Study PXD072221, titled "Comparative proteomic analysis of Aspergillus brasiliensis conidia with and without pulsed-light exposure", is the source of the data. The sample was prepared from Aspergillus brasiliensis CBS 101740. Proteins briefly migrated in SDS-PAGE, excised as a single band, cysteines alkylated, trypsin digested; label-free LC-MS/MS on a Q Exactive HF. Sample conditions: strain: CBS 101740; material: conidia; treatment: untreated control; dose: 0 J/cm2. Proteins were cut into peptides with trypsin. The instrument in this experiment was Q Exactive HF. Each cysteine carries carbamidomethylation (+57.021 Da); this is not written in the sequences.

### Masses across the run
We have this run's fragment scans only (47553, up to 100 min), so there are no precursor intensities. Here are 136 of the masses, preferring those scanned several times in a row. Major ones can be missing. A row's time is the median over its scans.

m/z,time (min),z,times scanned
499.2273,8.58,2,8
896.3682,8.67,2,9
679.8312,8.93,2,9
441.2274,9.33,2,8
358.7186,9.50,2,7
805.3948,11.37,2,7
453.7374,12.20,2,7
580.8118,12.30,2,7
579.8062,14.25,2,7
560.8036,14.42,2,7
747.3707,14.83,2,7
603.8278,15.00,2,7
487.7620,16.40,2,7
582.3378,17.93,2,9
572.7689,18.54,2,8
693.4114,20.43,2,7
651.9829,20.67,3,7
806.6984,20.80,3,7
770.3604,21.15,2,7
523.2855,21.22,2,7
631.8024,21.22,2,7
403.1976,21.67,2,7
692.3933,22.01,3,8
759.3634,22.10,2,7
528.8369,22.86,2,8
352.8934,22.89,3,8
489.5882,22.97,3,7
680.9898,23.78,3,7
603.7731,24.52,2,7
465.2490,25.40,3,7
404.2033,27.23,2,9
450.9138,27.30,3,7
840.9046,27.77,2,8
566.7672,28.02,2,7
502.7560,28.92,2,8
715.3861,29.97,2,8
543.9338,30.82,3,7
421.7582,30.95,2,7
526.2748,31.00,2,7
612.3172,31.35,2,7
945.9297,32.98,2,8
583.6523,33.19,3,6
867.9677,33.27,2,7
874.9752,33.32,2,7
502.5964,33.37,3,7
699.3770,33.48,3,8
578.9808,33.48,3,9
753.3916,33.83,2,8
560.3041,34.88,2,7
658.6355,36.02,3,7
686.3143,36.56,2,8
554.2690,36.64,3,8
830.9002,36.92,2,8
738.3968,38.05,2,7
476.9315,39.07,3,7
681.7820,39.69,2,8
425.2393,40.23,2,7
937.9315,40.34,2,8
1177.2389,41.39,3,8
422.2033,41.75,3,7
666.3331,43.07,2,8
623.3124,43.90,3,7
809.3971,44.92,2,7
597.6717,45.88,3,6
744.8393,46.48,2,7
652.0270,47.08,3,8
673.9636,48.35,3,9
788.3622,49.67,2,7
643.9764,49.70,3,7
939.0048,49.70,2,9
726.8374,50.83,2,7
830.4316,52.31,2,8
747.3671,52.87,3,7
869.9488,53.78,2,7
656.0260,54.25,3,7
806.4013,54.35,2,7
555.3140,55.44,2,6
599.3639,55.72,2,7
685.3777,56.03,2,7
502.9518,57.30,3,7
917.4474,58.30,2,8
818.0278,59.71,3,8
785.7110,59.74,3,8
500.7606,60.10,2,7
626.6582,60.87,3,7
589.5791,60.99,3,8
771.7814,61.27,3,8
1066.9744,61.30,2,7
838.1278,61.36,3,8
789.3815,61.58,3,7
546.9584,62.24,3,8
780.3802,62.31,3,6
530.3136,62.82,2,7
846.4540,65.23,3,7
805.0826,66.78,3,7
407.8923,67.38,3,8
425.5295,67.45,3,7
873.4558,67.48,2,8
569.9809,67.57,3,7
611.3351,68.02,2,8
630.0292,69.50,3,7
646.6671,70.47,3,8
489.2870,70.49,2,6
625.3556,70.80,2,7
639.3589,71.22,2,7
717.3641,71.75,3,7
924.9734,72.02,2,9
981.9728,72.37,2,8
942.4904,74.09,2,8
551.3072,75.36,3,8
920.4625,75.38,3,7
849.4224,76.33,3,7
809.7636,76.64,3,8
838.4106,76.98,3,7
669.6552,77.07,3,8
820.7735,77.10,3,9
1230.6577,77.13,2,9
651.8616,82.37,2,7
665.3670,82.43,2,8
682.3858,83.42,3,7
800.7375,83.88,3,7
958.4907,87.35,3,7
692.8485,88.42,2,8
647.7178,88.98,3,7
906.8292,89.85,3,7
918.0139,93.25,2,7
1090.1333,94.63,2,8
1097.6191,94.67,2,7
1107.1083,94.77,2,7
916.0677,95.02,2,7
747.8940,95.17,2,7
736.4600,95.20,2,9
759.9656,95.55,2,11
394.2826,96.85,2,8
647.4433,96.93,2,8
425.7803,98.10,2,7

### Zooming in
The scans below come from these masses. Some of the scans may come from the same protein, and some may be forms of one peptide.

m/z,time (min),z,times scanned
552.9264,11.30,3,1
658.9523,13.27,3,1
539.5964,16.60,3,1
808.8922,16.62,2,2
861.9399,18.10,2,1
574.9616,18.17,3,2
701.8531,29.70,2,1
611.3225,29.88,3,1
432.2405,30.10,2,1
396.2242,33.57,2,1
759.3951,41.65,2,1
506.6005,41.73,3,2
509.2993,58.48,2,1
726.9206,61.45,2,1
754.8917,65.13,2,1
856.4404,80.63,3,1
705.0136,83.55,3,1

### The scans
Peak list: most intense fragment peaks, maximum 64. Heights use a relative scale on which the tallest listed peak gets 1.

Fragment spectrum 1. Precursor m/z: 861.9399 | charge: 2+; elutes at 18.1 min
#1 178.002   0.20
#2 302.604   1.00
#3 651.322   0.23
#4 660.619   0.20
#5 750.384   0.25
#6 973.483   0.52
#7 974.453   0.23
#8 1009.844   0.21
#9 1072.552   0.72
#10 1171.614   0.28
Peak assignments: [(651.322, "b6+"), (750.384, "b7+"), (973.483, "y9+"), (1072.552, "y10+"), (1171.614, "y11+")]
Best hit: DGKNHVVACPTAANLR [uncertain]

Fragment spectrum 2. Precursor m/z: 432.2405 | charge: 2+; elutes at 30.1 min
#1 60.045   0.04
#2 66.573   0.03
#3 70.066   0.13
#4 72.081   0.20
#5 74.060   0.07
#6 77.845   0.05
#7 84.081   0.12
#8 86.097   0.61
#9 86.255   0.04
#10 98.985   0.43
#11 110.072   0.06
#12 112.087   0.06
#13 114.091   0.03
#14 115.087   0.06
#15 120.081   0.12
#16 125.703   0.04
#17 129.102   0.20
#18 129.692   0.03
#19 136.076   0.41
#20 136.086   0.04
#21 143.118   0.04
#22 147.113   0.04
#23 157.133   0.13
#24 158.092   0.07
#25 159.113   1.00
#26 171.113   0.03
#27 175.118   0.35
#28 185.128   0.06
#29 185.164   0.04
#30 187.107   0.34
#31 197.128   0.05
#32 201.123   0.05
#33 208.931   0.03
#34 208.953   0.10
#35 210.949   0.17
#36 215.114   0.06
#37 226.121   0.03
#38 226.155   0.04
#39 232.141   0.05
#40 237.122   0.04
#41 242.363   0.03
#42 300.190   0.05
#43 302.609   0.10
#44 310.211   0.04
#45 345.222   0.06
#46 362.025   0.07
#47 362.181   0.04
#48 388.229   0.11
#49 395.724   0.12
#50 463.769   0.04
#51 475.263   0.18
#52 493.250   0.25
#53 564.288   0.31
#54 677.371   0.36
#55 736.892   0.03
Peak assignments: [(60.045, "a1+"), (72.081, "imm. V"), (86.097, "imm. L/I"), (112.087, "imm. R-NH3"), (120.081, "imm. F"), (157.133, "internal LA-CO"), (158.092, "y1-NH3+"), (159.113, "a2+"), (175.118, "y1+"), (185.128, "internal LA"), (187.107, "b2+"), (300.190, "b3+"), (493.250, "y4+"), (564.288, "y5+"), (677.371, "y6+")]
Best hit: SVLAGNFR [probable]

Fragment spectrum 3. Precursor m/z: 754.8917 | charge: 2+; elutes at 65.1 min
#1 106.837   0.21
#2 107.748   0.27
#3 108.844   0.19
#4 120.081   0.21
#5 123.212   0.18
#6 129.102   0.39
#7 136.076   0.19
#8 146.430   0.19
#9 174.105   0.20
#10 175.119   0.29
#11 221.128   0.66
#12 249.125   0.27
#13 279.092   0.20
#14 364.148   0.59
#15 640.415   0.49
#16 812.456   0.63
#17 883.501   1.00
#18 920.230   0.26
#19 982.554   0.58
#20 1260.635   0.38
Peak assignments: [(120.081, "imm. F"), (136.076, "imm. Y"), (175.119, "y1+"), (221.128, "a2+"), (249.125, "b2+"), (364.148, "b3+"), (640.415, "y6+"), (812.456, "y8+"), (883.501, "y9+"), (982.554, "y10+"), (1260.635, "y12+")]
Best hit: TFDYVAGDVGIVPR [secure]

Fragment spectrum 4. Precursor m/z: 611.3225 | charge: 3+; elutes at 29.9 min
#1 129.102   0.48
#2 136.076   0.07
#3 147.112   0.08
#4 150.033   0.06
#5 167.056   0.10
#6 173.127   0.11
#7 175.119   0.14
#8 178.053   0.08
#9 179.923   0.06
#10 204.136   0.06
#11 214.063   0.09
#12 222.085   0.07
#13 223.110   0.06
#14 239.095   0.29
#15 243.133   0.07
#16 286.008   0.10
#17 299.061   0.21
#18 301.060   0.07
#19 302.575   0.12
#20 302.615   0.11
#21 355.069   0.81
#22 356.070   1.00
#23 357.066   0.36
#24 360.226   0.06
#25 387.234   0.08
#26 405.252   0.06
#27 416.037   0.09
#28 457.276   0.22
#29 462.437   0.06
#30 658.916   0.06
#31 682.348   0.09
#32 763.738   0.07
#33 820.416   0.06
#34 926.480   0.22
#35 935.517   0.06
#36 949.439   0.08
Peak assignments: [(129.102, "y1-H2O+"), (136.076, "imm. Y"), (147.112, "y1+"), (360.226, "y3+"), (387.234, "b3-H2O+"), (405.252, "b3+"), (457.276, "y4+"), (926.480, "y8+")]
Best hit: KYLPGM[Oxidation]SIGFQHPNVK [probable]

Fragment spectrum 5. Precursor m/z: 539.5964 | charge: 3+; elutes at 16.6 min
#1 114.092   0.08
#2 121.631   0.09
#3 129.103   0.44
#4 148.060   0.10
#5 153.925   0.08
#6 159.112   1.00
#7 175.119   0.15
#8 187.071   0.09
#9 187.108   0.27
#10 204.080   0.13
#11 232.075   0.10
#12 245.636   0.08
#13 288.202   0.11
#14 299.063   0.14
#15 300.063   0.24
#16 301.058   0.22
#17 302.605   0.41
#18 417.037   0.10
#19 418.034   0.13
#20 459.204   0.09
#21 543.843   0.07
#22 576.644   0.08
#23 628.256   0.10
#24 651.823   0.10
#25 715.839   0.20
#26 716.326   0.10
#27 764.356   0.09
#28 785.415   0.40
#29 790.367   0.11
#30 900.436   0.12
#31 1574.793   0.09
Peak assignments: [(148.060, "y1+"), (159.112, "a2+"), (187.108, "b2+"), (715.839, "y13++"), (785.415, "y7+"), (900.436, "y8+")]
Best hit: SVESGEKDPIRSPSE [probable]

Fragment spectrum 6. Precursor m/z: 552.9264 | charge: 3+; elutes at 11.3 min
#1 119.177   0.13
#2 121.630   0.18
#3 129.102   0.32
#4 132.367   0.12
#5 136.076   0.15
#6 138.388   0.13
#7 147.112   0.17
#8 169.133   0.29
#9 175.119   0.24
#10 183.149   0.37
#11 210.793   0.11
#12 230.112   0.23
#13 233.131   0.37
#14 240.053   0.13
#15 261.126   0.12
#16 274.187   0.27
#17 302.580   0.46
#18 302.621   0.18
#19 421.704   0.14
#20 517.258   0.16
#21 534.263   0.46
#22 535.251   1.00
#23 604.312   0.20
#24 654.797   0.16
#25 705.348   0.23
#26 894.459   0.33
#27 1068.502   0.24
Peak assignments: [(175.119, "y1+"), (233.131, "a2+"), (261.126, "b2+"), (274.187, "y2+"), (421.704, "y8++"), (604.312, "y6+"), (654.797, "y12-NH3++"), (705.348, "y7+"), (1068.502, "y10+")]
Best hit: M[Oxidation]LAQEPEHTSGGEVR [secure]

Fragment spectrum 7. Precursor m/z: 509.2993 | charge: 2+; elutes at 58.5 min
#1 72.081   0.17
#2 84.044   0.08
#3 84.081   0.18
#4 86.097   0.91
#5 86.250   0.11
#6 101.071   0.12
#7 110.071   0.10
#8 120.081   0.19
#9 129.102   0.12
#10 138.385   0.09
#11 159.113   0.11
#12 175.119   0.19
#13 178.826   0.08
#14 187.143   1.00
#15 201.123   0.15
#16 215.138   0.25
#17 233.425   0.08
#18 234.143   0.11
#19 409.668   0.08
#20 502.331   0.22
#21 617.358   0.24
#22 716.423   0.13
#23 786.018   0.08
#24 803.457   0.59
Peak assignments: [(72.081, "imm. V"), (86.097, "imm. L/I"), (175.119, "y1+"), (187.143, "a2+"), (201.123, "internal LS"), (215.138, "b2+"), (502.331, "y4+"), (617.358, "y5+"), (716.423, "y6+"), (803.457, "y7+")]
Best hit: TLSVDTLLR [secure]

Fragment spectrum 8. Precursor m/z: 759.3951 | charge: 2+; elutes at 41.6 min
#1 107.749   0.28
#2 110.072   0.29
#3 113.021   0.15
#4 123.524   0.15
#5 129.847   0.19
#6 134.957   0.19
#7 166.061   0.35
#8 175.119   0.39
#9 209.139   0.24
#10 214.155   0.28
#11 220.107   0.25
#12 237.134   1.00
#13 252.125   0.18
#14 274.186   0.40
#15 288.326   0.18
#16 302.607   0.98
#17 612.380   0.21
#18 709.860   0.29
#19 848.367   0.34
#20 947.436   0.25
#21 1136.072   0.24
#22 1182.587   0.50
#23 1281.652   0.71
Peak assignments: [(110.072, "imm. H"), (175.119, "y1+"), (209.139, "a2+"), (237.134, "b2+"), (709.860, "y12++"), (1182.587, "y10+"), (1281.652, "y11+")]
Best hit: VHVGDGFQFLKDR [probable]

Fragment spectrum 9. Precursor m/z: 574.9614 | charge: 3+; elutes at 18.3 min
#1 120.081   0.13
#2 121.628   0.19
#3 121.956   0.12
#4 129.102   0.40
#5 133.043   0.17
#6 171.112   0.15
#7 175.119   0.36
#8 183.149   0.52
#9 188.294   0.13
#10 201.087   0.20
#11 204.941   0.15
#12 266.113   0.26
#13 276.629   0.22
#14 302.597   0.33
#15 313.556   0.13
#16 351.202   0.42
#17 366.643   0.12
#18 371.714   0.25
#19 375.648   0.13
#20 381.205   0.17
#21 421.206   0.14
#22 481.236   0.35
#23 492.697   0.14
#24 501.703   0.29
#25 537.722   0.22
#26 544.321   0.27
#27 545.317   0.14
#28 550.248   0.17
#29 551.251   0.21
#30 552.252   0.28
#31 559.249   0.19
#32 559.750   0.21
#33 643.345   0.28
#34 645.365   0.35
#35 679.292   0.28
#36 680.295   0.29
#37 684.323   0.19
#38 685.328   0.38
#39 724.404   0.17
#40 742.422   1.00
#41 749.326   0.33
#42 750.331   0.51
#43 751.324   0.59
Peak assignments: [(133.043, "imm. C(cam)"), (175.119, "y1+"), (276.629, "b5++"), (371.714, "y7++"), (544.321, "y5+"), (552.252, "b5+"), (645.365, "y6+"), (724.404, "y7-H2O+"), (742.422, "y7+")]
Best hit: DGKNHVVACPTAANLR [probable]

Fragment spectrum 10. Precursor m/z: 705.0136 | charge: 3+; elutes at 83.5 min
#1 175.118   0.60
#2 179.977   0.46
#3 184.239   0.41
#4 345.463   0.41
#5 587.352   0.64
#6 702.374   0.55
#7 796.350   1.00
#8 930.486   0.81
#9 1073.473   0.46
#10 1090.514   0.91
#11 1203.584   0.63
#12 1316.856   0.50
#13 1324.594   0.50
Peak assignments: [(175.118, "y1+"), (587.352, "y5+"), (702.374, "y6+"), (796.350, "b7+"), (930.486, "y8+"), (1090.514, "y9+")]
Best hit: HETVEEAILCDIDEAVIR picked at isotope +1 [probable]

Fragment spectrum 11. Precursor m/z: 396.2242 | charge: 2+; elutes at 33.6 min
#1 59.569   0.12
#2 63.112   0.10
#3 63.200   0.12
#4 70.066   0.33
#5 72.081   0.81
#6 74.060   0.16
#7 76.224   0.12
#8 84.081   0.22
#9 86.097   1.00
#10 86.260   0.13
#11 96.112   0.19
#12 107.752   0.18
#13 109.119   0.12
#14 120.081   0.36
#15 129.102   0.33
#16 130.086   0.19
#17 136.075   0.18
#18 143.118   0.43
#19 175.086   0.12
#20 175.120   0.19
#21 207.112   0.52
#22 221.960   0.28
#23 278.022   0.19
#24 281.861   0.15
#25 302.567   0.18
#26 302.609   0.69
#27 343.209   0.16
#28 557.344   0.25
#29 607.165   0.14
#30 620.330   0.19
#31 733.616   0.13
Peak assignments: -
Best hit: no confident match

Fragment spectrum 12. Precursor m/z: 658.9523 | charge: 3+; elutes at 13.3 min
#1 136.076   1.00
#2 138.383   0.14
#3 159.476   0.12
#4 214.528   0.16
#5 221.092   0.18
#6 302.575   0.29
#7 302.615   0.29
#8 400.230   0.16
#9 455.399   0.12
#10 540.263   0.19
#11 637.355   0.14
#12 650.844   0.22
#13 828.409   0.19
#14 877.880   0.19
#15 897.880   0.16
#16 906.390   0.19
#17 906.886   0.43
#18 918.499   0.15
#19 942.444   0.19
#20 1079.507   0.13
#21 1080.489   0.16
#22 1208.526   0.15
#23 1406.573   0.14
Peak assignments: [(136.076, "imm. Y"), (221.092, "b2+"), (540.263, "y8++"), (828.409, "y6+"), (877.880, "y14++"), (897.880, "y15-NH3++"), (906.390, "y15++"), (942.444, "y7+"), (1079.507, "y8+"), (1208.526, "y9+")]
Best hit: YGGECSLEHNTCTYRK [probable]

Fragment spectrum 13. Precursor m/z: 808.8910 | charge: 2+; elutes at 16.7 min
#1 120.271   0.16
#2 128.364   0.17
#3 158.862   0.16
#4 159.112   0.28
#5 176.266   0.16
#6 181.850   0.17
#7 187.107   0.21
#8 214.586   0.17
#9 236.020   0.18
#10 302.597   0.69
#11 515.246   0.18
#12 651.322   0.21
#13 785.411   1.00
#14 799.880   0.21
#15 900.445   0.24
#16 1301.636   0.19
The same neutral mass as scan 5, at another charge and at about the same time. The peaks in common include scan 5's b2+, y7+ and y8+.
Peak assignments: [(159.112, "a2+"), (187.107, "b2+"), (651.322, "y12++"), (785.411, "y7+"), (799.880, "p-H2O++"), (900.445, "y8+"), (1301.636, "y12+")]
Best hit: SVESGEKDPIRSPSE [probable]

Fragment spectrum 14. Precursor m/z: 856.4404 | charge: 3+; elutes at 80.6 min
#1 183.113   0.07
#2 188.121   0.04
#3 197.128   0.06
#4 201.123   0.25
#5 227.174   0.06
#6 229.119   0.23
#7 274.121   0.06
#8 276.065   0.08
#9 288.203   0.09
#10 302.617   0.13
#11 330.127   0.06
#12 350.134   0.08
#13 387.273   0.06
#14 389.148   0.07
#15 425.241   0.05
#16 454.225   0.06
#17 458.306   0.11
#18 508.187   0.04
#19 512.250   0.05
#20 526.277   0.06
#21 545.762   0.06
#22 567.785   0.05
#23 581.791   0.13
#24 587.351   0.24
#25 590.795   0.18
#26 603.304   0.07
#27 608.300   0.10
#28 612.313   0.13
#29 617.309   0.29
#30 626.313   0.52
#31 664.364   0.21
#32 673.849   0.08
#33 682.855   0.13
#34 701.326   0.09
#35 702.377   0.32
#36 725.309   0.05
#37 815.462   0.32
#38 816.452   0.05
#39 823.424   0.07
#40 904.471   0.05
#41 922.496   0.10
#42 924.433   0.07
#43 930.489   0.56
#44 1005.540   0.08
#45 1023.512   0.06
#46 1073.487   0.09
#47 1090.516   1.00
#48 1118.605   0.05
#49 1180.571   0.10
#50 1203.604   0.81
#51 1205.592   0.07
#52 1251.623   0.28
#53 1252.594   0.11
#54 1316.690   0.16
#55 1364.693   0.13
Peak assignments: [(201.123, "a2+"), (227.174, "internal IL"), (229.119, "b2+"), (274.121, "internal LC"), (276.065, "internal CD"), (288.203, "y2+"), (330.127, "internal EEA"), (387.273, "y3+"), (389.148, "internal LCD"), (458.306, "y4+"), (526.277, "b9++"), (545.762, "y9++"), (581.791, "b10-H2O++"), (587.351, "y5+"), (590.795, "b10++"), (617.309, "b11-H2O++"), (626.313, "b11++"), (673.849, "b12-H2O++"), (682.855, "b12++"), (702.377, "y6+"), (815.462, "y7+"), (823.424, "b7+"), (922.496, "b8+"), (930.489, "y8+"), (1073.487, "y9-NH3+"), (1090.516, "y9+"), (1180.571, "b10+"), (1203.604, "y10+"), (1251.623, "b11+"), (1316.690, "y11+"), (1364.693, "b12+")]
Best hit: EVVKHETVEEAILCDIDEAVIR [secure]

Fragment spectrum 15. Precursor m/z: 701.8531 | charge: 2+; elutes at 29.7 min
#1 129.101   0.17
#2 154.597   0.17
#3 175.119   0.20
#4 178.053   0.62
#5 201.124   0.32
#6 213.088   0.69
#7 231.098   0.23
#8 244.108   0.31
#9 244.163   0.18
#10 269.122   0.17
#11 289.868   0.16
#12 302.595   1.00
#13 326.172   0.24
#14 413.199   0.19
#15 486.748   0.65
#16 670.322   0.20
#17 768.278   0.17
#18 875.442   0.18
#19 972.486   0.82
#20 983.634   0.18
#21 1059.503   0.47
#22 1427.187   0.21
Peak assignments: [(129.101, "y1-H2O+"), (201.124, "internal IS"), (213.088, "b2-H2O+"), (231.098, "b2+"), (244.163, "y2+"), (269.122, "internal PGN"), (326.172, "b3-H2O+"), (413.199, "b4-H2O+"), (486.748, "y9++"), (875.442, "y8+"), (972.486, "y9+"), (1059.503, "y10+")]
Best hit: ETISPGNGQQFPK [probable]

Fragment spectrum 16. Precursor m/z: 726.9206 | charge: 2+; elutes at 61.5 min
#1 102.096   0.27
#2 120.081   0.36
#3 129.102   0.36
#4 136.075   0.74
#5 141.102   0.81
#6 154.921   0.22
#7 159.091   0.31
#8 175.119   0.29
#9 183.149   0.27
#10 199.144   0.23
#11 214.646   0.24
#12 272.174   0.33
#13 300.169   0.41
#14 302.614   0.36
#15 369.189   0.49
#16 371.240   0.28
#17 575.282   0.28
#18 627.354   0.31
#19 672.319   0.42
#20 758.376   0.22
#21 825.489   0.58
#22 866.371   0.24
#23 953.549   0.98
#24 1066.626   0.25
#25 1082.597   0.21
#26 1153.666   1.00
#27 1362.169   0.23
Peak assignments: [(159.091, "imm. W"), (175.119, "y1+"), (199.144, "internal VV"), (272.174, "a2+"), (300.169, "b2+"), (369.189, "b3-H2O+"), (371.240, "y3+"), (627.354, "y5+"), (825.489, "y7+"), (953.549, "y8+"), (1066.626, "y9+"), (1082.597, "b9+"), (1153.666, "y10+")]
Best hit: IWSLQVVQQPVR [secure]

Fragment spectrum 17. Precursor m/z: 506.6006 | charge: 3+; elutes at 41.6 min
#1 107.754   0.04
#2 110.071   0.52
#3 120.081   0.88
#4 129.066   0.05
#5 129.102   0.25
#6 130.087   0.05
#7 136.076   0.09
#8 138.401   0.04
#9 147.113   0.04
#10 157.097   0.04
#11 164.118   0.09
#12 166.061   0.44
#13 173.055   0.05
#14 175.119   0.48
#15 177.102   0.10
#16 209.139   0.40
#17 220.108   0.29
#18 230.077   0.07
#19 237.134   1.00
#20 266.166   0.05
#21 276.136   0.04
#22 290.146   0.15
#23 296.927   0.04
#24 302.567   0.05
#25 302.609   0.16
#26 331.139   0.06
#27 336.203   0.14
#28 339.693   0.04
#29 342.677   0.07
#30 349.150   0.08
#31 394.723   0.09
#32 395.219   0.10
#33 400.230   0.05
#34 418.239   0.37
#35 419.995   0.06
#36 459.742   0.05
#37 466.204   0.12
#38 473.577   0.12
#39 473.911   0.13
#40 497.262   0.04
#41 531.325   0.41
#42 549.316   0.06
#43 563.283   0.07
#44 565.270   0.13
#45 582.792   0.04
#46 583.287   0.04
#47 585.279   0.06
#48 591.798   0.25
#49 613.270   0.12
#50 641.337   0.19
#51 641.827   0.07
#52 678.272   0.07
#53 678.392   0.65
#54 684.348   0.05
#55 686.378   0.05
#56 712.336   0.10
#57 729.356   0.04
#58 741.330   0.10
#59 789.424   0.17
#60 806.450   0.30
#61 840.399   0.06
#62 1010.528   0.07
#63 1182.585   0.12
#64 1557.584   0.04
The same neutral mass as scan 8, at another charge and at about the same time. The peaks in common include that scan's b2+, y1+ and y10+.
Peak assignments: [(110.071, "imm. H"), (120.081, "imm. F"), (129.102, "internal VG-CO"), (157.097, "internal VG"), (173.055, "internal GD"), (175.119, "y1+"), (209.139, "a2+"), (230.077, "internal GDG"), (237.134, "b2+"), (266.166, "y4++"), (276.136, "internal FQ"), (290.146, "y2+"), (336.203, "b3+"), (394.723, "y6-H2O++"), (395.219, "y6-NH3++"), (400.230, "y3-H2O+"), (418.239, "y3+"), (473.577, "y12+++"), (473.911, "y12+++ M+1"), (497.262, "y8-NH3++"), (531.325, "y4+"), (563.283, "y9++"), (565.270, "b6+"), (582.792, "y10-H2O++"), (583.287, "y10-NH3++"), (591.798, "y10++"), (641.337, "y11++"), (678.392, "y5+"), (684.348, "a7+"), (712.336, "b7+"), (789.424, "y6-NH3+"), (806.450, "y6+"), (840.399, "b8+"), (1182.585, "y10+")]
Best hit: VHVGDGFQFLKDR [secure]

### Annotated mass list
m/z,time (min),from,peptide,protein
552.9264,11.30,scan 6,M[Oxidation]LAQEPEHTSGGEVR,Cupin type-1 domain-containing protein (A0A1L9U9W3)
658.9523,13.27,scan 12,YGGECSLEHNTCTYRK,Antifungal protein (A0A1L9UKQ3)
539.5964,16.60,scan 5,SVESGEKDPIRSPSE,Cupin type-1 domain-containing protein (A0A1L9U9W3)
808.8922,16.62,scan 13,SVESGEKDPIRSPSE,Cupin type-1 domain-containing protein (A0A1L9U9W3)
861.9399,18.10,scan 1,DGKNHVVACPTAANLR (uncertain),"Antifungal protein (A0A1L9UKQ3), if the peptide is right"
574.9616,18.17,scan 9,DGKNHVVACPTAANLR,Antifungal protein (A0A1L9UKQ3)
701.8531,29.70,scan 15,ETISPGNGQQFPK,peptidylprolyl isomerase (A0A1L9UYW4)
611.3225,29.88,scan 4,KYLPGM[Oxidation]SIGFQHPNVK,PABS domain-containing protein (A0A1L9UP84)
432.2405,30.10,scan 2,SVLAGNFR,Cupin type-1 domain-containing protein (A0A1L9U9W3)
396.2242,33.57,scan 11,unassigned,-
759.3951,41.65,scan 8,VHVGDGFQFLKDR,PABS domain-containing protein (A0A1L9UP84)
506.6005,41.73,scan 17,VHVGDGFQFLKDR,PABS domain-containing protein (A0A1L9UP84)
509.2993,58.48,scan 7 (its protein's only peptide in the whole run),TLSVDTLLR,DUF1688 domain-containing protein (A0A1L9UDY0) (rests on one peptide)
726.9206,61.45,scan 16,IWSLQVVQQPVR,Velvet complex subunit B (A0A1L9UTC7)
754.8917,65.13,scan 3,TFDYVAGDVGIVPR,Cupin type-1 domain-containing protein (A0A1L9U9W3)
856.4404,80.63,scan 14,EVVKHETVEEAILCDIDEAVIR,PABS domain-containing protein (A0A1L9UP84)
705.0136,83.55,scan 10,HETVEEAILCDIDEAVIR picked at isotope +1,PABS domain-containing protein (A0A1L9UP84)

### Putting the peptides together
- Scans 2, 3, 5, 6 and 13: 4 peptides of Cupin type-1 domain-containing protein (ASPBRDRAFT_132814, A0A1L9U9W3). These scans cover residues 246-253, 297-311, 369-382 and 443-457 of its 457 residues.
- Scans 4, 8, 10, 14 and 17: 4 peptides of PABS domain-containing protein (ASPBRDRAFT_194500, A0A1L9UP84). These scans cover residues 103-124 and 128-156 of its 293 residues.
- Scans 9 and 12: 2 peptides of Antifungal protein (ASPBRDRAFT_41941, A0A1L9UKQ3). These scans cover residues 25-56 of its 79 residues. Scan 1 may belong here too.